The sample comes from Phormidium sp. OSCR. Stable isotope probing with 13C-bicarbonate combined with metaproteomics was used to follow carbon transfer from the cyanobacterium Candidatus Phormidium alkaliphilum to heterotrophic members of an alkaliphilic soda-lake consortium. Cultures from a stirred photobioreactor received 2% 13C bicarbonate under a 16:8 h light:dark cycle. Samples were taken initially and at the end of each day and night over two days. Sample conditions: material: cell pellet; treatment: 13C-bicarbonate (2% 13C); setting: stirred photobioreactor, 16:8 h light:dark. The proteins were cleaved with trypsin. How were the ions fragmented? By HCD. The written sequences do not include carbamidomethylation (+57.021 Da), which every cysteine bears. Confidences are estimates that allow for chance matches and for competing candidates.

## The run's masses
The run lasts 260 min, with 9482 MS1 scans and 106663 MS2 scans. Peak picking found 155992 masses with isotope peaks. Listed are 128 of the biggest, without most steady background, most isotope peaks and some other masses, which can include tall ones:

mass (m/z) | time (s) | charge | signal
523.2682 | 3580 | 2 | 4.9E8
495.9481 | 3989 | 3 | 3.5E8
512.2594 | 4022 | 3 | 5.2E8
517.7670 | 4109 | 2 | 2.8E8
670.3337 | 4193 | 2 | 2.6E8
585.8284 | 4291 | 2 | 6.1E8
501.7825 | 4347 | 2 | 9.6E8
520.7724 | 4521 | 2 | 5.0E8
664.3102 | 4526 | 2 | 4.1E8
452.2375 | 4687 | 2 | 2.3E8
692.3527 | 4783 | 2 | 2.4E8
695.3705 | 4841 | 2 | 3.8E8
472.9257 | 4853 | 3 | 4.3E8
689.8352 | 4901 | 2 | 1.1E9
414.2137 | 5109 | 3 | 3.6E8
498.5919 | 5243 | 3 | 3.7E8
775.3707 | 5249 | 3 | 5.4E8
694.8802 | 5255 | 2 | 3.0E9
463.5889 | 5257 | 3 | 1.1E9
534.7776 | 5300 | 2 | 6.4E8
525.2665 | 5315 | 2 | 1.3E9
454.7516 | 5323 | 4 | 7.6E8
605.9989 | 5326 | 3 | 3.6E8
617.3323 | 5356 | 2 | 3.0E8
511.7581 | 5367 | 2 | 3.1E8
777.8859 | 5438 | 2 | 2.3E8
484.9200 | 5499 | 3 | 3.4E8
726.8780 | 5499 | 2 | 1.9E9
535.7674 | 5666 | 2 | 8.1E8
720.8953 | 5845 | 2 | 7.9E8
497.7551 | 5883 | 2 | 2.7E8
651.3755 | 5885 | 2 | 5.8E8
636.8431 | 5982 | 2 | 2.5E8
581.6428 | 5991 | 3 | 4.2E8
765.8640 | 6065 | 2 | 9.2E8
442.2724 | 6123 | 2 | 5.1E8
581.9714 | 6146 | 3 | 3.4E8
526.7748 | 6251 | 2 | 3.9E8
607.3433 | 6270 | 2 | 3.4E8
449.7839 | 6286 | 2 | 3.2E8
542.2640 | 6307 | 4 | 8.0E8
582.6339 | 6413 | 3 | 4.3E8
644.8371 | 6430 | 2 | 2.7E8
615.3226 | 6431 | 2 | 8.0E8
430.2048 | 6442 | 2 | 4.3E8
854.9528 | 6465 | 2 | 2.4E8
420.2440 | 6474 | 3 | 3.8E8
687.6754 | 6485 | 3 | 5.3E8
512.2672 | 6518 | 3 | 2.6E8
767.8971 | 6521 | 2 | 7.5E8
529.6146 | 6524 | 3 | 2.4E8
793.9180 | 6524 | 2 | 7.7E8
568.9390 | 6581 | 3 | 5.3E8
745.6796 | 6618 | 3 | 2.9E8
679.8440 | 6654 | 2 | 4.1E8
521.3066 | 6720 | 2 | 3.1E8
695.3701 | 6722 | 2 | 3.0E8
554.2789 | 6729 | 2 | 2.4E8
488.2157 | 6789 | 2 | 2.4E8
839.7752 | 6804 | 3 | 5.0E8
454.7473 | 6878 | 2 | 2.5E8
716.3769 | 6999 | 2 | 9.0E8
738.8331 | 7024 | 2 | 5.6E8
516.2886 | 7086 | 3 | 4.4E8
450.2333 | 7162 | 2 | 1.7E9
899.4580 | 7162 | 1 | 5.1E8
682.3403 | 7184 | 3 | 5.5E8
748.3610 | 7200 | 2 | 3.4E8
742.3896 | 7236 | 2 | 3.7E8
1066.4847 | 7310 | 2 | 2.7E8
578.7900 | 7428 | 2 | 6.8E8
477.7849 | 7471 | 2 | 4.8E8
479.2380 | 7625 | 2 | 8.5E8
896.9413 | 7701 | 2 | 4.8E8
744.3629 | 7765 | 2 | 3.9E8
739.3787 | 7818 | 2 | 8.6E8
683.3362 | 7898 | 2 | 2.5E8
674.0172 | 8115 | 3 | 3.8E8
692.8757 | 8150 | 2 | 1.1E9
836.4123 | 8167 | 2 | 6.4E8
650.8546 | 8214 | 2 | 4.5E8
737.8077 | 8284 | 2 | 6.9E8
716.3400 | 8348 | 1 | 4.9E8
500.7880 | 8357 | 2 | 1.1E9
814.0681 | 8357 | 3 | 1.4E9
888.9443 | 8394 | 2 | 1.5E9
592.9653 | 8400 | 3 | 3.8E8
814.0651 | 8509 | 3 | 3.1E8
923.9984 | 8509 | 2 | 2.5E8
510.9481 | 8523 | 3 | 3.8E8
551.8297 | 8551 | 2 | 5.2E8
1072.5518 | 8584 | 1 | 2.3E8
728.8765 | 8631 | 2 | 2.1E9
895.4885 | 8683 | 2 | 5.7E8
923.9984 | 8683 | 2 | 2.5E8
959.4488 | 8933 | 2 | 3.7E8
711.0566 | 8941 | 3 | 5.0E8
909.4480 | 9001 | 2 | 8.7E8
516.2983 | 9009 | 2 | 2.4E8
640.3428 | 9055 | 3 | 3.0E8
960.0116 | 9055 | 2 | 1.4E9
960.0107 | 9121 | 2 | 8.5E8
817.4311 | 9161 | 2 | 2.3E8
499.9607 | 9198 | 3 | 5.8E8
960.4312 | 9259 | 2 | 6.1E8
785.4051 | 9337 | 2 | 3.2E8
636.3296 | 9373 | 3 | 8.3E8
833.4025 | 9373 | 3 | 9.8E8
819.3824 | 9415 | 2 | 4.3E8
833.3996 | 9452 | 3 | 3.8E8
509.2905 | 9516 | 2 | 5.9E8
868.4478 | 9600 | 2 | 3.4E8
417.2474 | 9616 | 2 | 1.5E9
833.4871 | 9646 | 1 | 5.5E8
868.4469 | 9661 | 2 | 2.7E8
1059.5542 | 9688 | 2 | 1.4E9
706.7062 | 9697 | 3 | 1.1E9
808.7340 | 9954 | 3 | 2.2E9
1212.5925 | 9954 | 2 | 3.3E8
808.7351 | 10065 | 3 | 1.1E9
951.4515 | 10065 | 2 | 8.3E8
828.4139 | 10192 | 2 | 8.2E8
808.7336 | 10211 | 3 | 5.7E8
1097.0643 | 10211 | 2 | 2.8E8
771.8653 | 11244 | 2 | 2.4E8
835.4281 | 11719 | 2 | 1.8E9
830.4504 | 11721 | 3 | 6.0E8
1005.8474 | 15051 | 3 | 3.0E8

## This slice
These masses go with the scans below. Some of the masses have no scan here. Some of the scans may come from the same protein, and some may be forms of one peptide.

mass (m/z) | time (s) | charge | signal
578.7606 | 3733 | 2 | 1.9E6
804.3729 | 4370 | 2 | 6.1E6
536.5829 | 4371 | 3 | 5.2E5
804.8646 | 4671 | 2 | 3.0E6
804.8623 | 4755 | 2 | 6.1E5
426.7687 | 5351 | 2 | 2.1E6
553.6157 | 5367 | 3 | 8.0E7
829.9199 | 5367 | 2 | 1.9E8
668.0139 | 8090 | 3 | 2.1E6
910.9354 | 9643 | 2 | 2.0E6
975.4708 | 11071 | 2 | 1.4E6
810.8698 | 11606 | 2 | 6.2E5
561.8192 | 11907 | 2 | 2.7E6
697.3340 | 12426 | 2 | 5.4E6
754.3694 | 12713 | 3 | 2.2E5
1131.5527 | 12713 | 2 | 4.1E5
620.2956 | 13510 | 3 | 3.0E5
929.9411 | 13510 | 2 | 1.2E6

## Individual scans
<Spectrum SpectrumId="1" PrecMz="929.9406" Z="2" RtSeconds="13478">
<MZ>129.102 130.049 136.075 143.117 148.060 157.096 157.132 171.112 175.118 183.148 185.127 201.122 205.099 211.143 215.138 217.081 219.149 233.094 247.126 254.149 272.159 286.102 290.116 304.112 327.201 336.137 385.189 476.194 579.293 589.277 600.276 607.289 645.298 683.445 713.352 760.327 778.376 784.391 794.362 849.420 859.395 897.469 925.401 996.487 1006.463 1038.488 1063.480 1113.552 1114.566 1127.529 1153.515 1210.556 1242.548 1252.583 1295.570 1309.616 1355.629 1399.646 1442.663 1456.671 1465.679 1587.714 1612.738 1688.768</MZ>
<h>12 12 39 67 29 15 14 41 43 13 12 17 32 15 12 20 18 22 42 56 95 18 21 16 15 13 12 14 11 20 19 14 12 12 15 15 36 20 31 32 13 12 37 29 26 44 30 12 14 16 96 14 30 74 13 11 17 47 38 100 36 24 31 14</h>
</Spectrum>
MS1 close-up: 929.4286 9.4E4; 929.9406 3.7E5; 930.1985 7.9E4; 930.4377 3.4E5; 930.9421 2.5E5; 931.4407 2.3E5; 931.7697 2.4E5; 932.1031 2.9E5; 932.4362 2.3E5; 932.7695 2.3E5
Call: GITMGFVDLMREDFVE, firm
Ion assignments:
ion	m/z
y1-H2O	130.05
a2	143.12
y1	148.06
b2	171.11
int(TM-CO)	205.10
int(IT)	215.14
int(TM)	233.09
y2	247.13
b3-H2O	254.15
b3	272.16
int(TMG)	290.12
int(MGF)	336.14
b4-H2O	385.19
a6	579.29
b6-H2O	589.28
b6	607.29
y6	794.36
y7	925.40
y8	1038.49
y9	1153.52
y10	1252.58
y11	1399.65
y12	1456.67
b13	1465.68
y13	1587.71
b14	1612.74
y14	1688.77

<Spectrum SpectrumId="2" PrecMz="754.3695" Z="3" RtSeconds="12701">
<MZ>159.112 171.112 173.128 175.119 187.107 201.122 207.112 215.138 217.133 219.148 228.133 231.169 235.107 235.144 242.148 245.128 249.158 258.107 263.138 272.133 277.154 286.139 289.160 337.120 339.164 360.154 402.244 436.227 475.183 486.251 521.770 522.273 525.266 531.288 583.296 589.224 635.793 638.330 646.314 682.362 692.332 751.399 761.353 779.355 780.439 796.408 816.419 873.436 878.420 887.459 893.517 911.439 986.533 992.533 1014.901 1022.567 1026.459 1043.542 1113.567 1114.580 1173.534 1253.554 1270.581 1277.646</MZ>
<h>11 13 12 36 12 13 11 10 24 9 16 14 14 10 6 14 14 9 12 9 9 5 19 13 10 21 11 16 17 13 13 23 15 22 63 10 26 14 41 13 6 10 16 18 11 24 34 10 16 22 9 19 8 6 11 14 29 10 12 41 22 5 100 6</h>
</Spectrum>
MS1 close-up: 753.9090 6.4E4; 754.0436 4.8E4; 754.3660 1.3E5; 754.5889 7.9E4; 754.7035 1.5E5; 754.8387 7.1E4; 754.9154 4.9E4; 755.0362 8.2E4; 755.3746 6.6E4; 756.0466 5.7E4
Call: VSFSTEQVLPFDDNVFFNR, firm
Ion assignments:
ion	m/z
a2	159.11
y1	175.12
b2	187.11
int(SF-CO)	207.11
int(PF-CO)	217.13
int(QV)	228.13
int(SF)	235.11
int(PF)	245.13
int(EQ)	258.11
y2-NH3	272.13
y2	289.16
int(PFD)	360.15
y3	436.23
int(PFDD)	475.18
y4	583.30
int(PFDDN)	589.22
y10 2+	635.79
y5	682.36
y11 2+	692.33
b7-H2O	761.35
b7	779.36
y6	796.41
b8	878.42
y7	911.44
y8	1026.46
y9	1173.53
y10-NH3	1253.55
y10	1270.58

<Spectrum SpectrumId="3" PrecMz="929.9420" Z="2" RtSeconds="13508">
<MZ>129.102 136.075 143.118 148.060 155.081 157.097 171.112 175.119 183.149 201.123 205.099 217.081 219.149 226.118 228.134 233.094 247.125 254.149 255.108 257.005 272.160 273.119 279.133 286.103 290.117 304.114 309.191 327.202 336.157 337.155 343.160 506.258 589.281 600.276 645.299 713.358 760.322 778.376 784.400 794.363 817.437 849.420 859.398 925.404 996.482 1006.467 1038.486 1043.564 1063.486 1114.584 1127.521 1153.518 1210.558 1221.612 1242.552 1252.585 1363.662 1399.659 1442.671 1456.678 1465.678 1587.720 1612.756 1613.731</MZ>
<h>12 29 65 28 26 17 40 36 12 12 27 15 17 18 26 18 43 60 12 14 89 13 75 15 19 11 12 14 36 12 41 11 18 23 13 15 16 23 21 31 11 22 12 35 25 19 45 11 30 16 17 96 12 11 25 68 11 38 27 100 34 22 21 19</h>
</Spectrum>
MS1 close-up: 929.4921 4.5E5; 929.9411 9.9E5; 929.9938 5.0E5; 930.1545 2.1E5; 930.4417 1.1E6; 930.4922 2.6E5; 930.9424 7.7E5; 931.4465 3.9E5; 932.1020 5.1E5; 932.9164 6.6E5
Same precursor as scan 1. Shared peaks include scan 1's y6, y7, y8, y9, y10, y11, y12 and y13.
Call: GITMGFVDLMREDFVE, firm
Ion assignments:
ion	m/z
a2	143.12
y1	148.06
b2	171.11
int(TM-CO)	205.10
int(TM)	233.09
y2	247.13
b3-H2O	254.15
b3	272.16
int(TMG)	290.12
b6-H2O	589.28
y6	794.36
y7	925.40
y8	1038.49
y9	1153.52
b11	1221.61
y10	1252.59
y11	1399.66
y12	1456.68
b13	1465.68
y13	1587.72
b14	1612.76

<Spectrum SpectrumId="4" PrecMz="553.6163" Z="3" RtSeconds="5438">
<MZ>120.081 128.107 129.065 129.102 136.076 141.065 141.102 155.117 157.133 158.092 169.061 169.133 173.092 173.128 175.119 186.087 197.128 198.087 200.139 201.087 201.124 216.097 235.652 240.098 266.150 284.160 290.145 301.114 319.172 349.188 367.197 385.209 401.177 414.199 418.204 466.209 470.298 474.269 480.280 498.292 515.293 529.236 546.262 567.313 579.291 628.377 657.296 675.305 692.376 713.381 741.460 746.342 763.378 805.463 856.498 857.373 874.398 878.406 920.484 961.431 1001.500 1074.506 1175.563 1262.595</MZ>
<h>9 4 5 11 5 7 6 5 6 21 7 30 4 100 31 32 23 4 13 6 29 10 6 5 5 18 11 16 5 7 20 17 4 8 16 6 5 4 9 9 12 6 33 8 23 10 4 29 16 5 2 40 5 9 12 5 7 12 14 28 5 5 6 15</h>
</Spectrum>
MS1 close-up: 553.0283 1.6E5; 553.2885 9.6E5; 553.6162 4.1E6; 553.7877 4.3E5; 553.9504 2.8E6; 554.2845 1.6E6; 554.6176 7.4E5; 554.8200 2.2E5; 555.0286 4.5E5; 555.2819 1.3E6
Call: TVPVSTISQAEQQDR, firm
Ion assignments:
ion	m/z
y1-NH3	158.09
int(VP-CO)	169.13
int(AE-CO)	173.09
a2	173.13
y1	175.12
int(VP)	197.13
int(SQ-H2O)	198.09
int(AE)	201.09
b2	201.12
int(SQ)	216.10
int(PVS-H2O)	266.15
int(PVS)	284.16
y2	290.15
int(PVST)	385.21
y3-NH3	401.18
y3	418.20
int(PVSTI)	498.29
y4-NH3	529.24
y4	546.26
b6-H2O	567.31
y5-H2O	657.30
y5	675.31
y6	746.34
y7-NH3	857.37
y7	874.40
y8	961.43
y9	1074.51
y10	1175.56
y11	1262.60

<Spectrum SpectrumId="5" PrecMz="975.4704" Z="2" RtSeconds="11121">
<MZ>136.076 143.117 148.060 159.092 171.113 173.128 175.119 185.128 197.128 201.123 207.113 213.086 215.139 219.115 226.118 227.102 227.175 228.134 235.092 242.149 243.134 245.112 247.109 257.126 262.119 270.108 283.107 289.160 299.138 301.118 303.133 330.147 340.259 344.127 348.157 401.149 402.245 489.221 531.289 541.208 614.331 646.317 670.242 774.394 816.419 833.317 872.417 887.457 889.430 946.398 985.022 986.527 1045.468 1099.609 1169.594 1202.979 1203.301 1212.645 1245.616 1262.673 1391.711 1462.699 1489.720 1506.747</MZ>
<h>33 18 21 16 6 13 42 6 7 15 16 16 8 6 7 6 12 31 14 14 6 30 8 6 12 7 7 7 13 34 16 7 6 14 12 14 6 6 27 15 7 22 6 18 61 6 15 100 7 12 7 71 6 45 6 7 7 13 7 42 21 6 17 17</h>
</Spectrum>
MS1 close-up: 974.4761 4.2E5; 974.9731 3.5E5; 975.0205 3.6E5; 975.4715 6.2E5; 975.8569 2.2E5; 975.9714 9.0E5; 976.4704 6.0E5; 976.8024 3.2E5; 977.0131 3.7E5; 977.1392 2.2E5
Call: GTGPMDEYLVAGIDEINR, firm
Ion assignments:
ion	m/z
imm Y	136.08
int(VA-CO)	143.12
int(VA)	171.11
y1	175.12
int(EI-CO)	215.14
int(IN)	228.13
int(AGI)	242.15
int(EI)	243.13
y2	289.16
int(PMD)	344.13
int(GPMD)	401.15
y3	402.25
y4	531.29
b6-H2O	541.21
y5	646.32
b7-H2O	670.24
y7	816.42
b8-H2O	833.32
y8	887.46
b9-H2O	946.40
y9	986.53
b10-H2O	1045.47
y10	1099.61
y11	1262.67
y12	1391.71
y13-NH3	1489.72
y13	1506.75

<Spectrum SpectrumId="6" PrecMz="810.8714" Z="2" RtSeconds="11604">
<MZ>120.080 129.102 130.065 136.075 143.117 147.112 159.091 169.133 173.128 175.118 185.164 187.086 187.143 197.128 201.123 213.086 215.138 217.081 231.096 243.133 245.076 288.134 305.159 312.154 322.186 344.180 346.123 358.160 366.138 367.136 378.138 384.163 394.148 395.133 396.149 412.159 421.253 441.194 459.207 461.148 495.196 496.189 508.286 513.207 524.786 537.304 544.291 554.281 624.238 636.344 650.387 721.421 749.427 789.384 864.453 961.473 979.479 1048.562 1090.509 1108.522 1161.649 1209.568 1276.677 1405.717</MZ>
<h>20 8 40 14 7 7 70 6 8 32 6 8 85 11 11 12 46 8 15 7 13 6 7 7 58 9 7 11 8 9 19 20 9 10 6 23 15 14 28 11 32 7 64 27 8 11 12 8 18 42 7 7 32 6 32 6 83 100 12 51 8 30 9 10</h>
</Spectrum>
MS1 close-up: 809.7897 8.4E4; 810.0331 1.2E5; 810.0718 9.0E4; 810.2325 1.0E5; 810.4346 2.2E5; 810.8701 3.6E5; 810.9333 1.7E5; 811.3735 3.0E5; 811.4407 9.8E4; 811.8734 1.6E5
Call: no peptide assigned

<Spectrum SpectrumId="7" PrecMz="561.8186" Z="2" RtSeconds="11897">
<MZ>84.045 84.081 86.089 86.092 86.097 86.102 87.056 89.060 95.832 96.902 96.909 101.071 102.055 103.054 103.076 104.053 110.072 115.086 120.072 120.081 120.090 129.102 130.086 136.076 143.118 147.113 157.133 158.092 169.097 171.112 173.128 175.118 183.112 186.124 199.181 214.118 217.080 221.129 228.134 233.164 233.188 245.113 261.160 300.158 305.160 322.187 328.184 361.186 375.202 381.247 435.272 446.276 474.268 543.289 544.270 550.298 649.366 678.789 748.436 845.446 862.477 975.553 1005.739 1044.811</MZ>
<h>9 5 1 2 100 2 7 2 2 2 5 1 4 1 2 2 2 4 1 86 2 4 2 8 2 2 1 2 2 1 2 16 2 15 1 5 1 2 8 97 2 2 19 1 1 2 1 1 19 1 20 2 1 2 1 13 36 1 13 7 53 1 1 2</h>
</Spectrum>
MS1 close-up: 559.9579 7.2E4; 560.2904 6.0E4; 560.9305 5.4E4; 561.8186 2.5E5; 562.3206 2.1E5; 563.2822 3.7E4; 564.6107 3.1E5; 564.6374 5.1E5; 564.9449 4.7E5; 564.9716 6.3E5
Call: FINVVDLFR, firm
Ion assignments:
ion	m/z
imm L/I	86.10
imm N	87.06
imm F	120.08
y1-NH3	158.09
y1	175.12
int(NV-CO)	186.12
int(NV)	214.12
int(IN)	228.13
a2	233.16
b2	261.16
y2-NH3	305.16
y2	322.19
int(VDL)	328.18
b3	375.20
y3	435.27
a4	446.28
b4	474.27
y4	550.30
y5	649.37
y6	748.44
y7-NH3	845.45
y7	862.48
y8	975.55

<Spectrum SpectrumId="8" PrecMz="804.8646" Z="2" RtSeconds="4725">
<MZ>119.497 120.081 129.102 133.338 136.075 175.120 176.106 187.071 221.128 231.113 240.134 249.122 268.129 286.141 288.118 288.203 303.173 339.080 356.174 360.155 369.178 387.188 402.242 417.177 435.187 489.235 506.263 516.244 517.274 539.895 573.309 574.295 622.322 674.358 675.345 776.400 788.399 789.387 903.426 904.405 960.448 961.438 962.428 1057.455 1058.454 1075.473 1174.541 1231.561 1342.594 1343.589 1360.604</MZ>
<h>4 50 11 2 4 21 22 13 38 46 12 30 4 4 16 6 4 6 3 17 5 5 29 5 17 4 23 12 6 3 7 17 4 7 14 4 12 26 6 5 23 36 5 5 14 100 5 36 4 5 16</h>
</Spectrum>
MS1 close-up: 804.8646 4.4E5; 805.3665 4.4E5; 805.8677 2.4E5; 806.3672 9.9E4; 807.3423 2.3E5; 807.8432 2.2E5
Call: FTEGVNGDNTGN[Deamidated]NLR, fair; else FTEGVN[Deamidated]GDNTGNNLR, speculative
These differ only in where the modification sits.
Ion assignments, taking the likeliest candidate:
ion	m/z
imm F	120.08
y1	175.12
int(EG)	187.07
a2	221.13
b2-H2O	231.11
b2	249.12
int(EGV-H2O)	268.13
int(EGV)	286.14
int(TEG)	288.12
y2	288.20
b3-H2O	360.16
int(TEGV)	387.19
y3	402.24
b4-H2O	417.18
b4	435.19
b5-H2O	516.24
y4	517.27
y5	574.30
y6	675.35
y7	789.39
y8	904.41
y9	961.44
y10-H2O	1057.46
y10-NH3	1058.45
y10	1075.47
y11	1174.54
y12	1231.56
y13-H2O	1342.59
y13-NH3	1343.59
y13	1360.60

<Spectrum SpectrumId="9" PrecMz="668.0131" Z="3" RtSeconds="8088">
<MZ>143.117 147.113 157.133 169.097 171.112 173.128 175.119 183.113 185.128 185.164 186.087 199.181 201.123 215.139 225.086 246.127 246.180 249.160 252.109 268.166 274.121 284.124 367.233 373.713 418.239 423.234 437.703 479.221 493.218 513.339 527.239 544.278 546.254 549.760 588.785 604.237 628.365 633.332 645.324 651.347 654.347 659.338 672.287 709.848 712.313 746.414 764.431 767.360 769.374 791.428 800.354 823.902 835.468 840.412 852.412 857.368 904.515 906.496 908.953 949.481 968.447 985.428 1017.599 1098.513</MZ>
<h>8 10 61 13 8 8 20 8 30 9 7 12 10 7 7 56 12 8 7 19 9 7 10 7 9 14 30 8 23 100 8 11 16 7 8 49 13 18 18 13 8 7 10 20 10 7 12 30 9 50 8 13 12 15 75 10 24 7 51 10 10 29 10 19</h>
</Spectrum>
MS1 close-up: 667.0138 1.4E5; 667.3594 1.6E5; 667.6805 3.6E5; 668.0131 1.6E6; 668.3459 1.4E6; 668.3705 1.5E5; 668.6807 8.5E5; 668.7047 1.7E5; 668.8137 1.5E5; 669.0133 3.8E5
Call: CLGGHFQGQLIYDPAVVK, firm
Ion assignments:
ion	m/z
y1	147.11
y3 2+	173.13
a2	246.13
y2	246.18
int(GGH)	252.11
int(PAV)	268.17
b2	274.12
int(DPA)	284.12
int(PAVV)	367.23
b9 2+	493.22
y5	513.34
b10 2+	549.76
y6	628.37
b6	672.29
y7	791.43
b7	800.35
b8	857.37
y8	904.52
b9	985.43
y9	1017.60
b10	1098.51

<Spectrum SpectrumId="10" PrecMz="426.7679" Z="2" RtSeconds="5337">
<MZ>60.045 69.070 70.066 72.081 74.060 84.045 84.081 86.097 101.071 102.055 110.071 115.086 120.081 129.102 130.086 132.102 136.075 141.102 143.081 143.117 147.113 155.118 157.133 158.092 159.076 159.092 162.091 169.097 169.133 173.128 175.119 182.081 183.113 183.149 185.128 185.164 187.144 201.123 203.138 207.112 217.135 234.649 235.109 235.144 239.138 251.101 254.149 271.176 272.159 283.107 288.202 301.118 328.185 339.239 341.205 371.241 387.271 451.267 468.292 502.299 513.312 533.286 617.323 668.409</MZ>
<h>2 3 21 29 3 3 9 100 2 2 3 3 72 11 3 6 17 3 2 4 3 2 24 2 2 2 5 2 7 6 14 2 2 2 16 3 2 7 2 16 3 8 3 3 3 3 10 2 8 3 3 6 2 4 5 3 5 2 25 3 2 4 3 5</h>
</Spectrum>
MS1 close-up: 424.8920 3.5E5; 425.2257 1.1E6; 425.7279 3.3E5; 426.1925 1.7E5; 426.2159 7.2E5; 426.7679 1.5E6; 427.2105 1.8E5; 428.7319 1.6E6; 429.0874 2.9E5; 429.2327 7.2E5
Call: IASLPPVR, good
Ion assignments:
ion	m/z
imm S	60.05
imm P	70.07
imm V	72.08
imm L/I	86.10
a2	157.13
y1-NH3	158.09
int(AS)	159.08
int(SL-CO)	173.13
y1	175.12
int(SL-H2O)	183.11
b2	185.13
int(SL)	201.12
y4 2+	234.65
b3-H2O	254.15
b3	272.16
y3	371.24
y4-NH3	451.27
y4	468.29
y6	668.41

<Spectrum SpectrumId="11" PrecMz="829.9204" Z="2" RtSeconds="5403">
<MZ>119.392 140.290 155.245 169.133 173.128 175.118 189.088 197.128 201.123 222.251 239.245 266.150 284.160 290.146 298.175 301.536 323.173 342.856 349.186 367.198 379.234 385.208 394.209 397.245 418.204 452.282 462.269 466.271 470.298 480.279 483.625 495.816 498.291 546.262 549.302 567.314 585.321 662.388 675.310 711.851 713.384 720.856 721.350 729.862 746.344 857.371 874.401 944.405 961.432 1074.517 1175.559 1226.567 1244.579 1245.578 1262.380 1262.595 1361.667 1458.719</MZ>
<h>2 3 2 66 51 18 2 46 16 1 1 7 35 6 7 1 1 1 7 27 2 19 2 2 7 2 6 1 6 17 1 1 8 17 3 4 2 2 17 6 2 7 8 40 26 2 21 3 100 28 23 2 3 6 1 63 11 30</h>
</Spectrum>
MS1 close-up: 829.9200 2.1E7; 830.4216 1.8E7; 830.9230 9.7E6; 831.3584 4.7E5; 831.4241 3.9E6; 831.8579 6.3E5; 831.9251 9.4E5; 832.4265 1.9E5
Same neutral mass as scan 4, in a different charge state. Shared peaks include that scan's y4, y5, y6, y7, y8, y9, y10 and y11.
Call: TVPVSTISQAEQQDR, firm
Ion assignments:
ion	m/z
int(VP-CO)	169.13
a2	173.13
y1	175.12
int(ST)	189.09
int(VP)	197.13
b2	201.12
int(PVS-H2O)	266.15
int(PVS)	284.16
y2	290.15
b3	298.18
b4-H2O	379.23
int(PVST)	385.21
b4	397.25
y3	418.20
b5-H2O	466.27
int(PVSTI)	498.29
y4	546.26
b6-H2O	567.31
b6	585.32
y5	675.31
y13-H2O 2+	720.86
y13-NH3 2+	721.35
y13 2+	729.86
y6	746.34
y7-NH3	857.37
y7	874.40
y8-NH3	944.41
y8	961.43
y9	1074.52
y10	1175.56
y11-H2O	1244.58
y11-NH3	1245.58
y11	1262.60
y12	1361.67
y13	1458.72

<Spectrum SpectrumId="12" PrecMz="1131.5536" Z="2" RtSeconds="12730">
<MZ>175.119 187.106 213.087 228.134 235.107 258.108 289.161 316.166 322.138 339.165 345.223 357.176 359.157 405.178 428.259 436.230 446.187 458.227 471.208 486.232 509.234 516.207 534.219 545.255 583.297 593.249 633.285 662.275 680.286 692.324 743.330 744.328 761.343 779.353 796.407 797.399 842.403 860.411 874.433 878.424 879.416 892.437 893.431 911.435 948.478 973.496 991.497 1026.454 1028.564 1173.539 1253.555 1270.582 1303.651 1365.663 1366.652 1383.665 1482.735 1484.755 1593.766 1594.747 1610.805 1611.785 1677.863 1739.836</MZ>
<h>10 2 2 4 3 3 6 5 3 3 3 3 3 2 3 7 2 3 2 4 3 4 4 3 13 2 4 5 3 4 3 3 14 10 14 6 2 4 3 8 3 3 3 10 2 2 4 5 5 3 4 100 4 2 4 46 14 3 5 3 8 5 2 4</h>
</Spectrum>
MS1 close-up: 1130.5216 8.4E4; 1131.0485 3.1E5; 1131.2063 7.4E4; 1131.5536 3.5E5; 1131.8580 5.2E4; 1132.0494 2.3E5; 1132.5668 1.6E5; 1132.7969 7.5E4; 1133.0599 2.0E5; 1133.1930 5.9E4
Call: VSFSTEQVLPFDDNVFFNR selected as M+1, firm
Ion assignments:
ion	m/z
y1	175.12
b2	187.11
int(QV)	228.13
int(SF)	235.11
int(EQ)	258.11
y2	289.16
b3-H2O	316.17
int(SFS)	322.14
int(EQV-H2O)	339.17
int(EQV)	357.18
int(TEQ)	359.16
y3	436.23
int(STEQ)	446.19
int(TEQV)	458.23
y4	583.30
b6-H2O	633.29
b7-H2O	761.34
b7	779.35
y6	796.41
b8-H2O	860.41
b8	878.42
y7-H2O	893.43
y7	911.44
b9-H2O	973.50
b9	991.50
y8	1026.45
y9	1173.54
y10-NH3	1253.56
y10	1270.58
y11-H2O	1365.66
y11-NH3	1366.65
y11	1383.67
y12	1482.74
y13-NH3	1593.77
y13	1610.81
y14	1739.84

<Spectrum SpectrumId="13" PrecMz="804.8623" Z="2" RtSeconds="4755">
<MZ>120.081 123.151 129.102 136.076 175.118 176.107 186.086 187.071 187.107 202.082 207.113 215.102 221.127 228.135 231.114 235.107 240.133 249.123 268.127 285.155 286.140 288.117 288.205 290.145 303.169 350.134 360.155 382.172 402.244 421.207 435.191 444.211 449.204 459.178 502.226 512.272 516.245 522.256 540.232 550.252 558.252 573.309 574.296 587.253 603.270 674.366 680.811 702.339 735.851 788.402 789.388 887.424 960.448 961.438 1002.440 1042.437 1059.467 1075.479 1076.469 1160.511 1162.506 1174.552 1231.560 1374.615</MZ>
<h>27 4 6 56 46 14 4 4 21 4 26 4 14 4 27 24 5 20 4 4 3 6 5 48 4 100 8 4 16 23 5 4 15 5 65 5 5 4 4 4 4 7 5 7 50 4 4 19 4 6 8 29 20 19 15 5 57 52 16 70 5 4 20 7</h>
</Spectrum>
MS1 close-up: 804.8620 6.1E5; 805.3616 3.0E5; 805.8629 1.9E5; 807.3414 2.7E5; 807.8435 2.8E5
Call: FTEGVN[Deamidated]GDNTGNNLR, fair; else FTEGVNGDN[Deamidated]TGNNLR, speculative
These differ only in where the modification sits.
Ion assignments, taking the likeliest candidate:
ion	m/z
imm F	120.08
y1	175.12
a2	221.13
b2-H2O	231.11
b2	249.12
int(EGV-H2O)	268.13
int(EGV)	286.14
int(TEG)	288.12
y2	288.21
b3-H2O	360.16
y3	402.24
b4	435.19
b5-H2O	516.25
y5	573.31
y6	674.37
y13 2+	680.81
y7	788.40
y9	960.45
y10	1075.48
y11	1174.55
y12	1231.56

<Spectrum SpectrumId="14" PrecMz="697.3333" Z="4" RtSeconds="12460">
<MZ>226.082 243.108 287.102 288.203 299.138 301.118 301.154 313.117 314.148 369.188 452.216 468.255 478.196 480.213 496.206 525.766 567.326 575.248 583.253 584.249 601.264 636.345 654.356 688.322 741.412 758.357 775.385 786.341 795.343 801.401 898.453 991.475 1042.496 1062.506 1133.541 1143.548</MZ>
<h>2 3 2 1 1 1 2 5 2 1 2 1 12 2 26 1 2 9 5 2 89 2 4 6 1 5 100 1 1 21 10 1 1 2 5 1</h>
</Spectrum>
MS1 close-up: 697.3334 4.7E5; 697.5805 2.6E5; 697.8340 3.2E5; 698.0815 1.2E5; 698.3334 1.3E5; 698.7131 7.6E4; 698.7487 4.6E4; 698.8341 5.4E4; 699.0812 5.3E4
Call: not identified

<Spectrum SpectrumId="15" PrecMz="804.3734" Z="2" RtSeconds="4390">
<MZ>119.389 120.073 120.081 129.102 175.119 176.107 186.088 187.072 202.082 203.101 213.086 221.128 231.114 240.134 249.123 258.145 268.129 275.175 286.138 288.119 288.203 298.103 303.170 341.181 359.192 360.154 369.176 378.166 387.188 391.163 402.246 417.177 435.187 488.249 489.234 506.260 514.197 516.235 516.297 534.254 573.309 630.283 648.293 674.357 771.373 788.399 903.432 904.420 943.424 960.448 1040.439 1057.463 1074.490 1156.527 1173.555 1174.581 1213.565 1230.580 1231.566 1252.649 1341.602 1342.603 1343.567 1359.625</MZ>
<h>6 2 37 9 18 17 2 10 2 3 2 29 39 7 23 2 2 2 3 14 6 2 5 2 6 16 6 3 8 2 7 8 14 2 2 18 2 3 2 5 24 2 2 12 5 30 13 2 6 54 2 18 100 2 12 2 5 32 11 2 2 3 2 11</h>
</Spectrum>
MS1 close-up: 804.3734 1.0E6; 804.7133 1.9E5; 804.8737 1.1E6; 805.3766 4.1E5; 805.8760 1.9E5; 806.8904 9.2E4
Call: FTEGVNGDNTGNNLR, firm
Ion assignments:
ion	m/z
imm F	120.08
y1	175.12
int(EG)	187.07
a2	221.13
b2-H2O	231.11
b2	249.12
int(EGV-H2O)	268.13
int(EGV)	286.14
int(TEG)	288.12
y2	288.20
b3-H2O	360.15
b3	378.17
int(TEGV)	387.19
y3	402.25
b4-H2O	417.18
b4	435.19
a5	506.26
b5	534.25
y5	573.31
b6-H2O	630.28
b6	648.29
y6	674.36
y7-NH3	771.37
y7	788.40
y8	903.43
y9-NH3	943.42
y9	960.45
y10-NH3	1057.46
y10	1074.49
y11-NH3	1156.53
y11	1173.56
y12-NH3	1213.57
y12	1230.58
y13-H2O	1341.60
y13-NH3	1342.60
y13	1359.63

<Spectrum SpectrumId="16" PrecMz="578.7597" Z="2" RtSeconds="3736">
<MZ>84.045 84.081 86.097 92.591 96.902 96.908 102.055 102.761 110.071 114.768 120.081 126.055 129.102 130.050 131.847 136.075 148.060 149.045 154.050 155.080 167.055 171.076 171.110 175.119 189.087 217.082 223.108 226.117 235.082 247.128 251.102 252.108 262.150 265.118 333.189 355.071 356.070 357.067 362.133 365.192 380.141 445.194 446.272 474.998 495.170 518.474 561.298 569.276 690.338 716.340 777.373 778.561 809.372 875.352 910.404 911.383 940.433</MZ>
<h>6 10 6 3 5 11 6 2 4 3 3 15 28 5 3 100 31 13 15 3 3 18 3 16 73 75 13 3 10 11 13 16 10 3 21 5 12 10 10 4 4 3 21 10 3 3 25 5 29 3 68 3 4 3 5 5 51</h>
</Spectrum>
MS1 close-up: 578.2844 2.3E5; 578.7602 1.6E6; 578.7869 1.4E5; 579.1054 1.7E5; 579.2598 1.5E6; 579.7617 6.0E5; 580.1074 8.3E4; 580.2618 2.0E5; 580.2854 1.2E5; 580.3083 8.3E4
Call: SEYSEDIASR, firm
Ion assignments:
ion	m/z
imm E-H2O	84.05
imm L/I	86.10
imm E	102.06
imm Y	136.08
y1	175.12
a2	189.09
b2	217.08
int(YS-CO)	223.11
int(YS)	251.10
y2	262.15
y3	333.19
b3-H2O	362.13
b3	380.14
int(SEDI)	445.19
y4	446.27
int(YSED)	495.17
y5	561.30
y6	690.34
y7	777.37
y8	940.43

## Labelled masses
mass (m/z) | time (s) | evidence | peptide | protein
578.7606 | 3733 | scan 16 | SEYSEDIASR | -
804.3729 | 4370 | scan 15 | FTEGVNGDNTGNNLR | -
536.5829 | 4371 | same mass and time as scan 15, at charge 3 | FTEGVNGDNTGNNLR | -
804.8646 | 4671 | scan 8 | FTEGVNGDNTGN[Deamidated]NLR (site uncertain) | -
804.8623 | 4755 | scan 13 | FTEGVN[Deamidated]GDNTGNNLR (site uncertain) | -
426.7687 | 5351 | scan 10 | IASLPPVR | -
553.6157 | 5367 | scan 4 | TVPVSTISQAEQQDR | -
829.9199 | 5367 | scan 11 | TVPVSTISQAEQQDR | -
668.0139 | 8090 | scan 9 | CLGGHFQGQLIYDPAVVK | D-fructose 1,6-bisphosphatase class 2/sedoheptulose 1,7-bisphosphatase (A0A1U7J7E5)
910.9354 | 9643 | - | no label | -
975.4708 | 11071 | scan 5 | GTGPMDEYLVAGIDEINR | -
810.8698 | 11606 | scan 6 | no label | -
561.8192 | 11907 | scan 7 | FINVVDLFR | -
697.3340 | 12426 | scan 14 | no label | -
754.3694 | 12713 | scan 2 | VSFSTEQVLPFDDNVFFNR | -
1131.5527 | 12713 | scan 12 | VSFSTEQVLPFDDNVFFNR selected as M+1 | -
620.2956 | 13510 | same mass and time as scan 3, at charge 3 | GITMGFVDLMREDFVE | -
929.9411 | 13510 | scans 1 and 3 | GITMGFVDLMREDFVE | -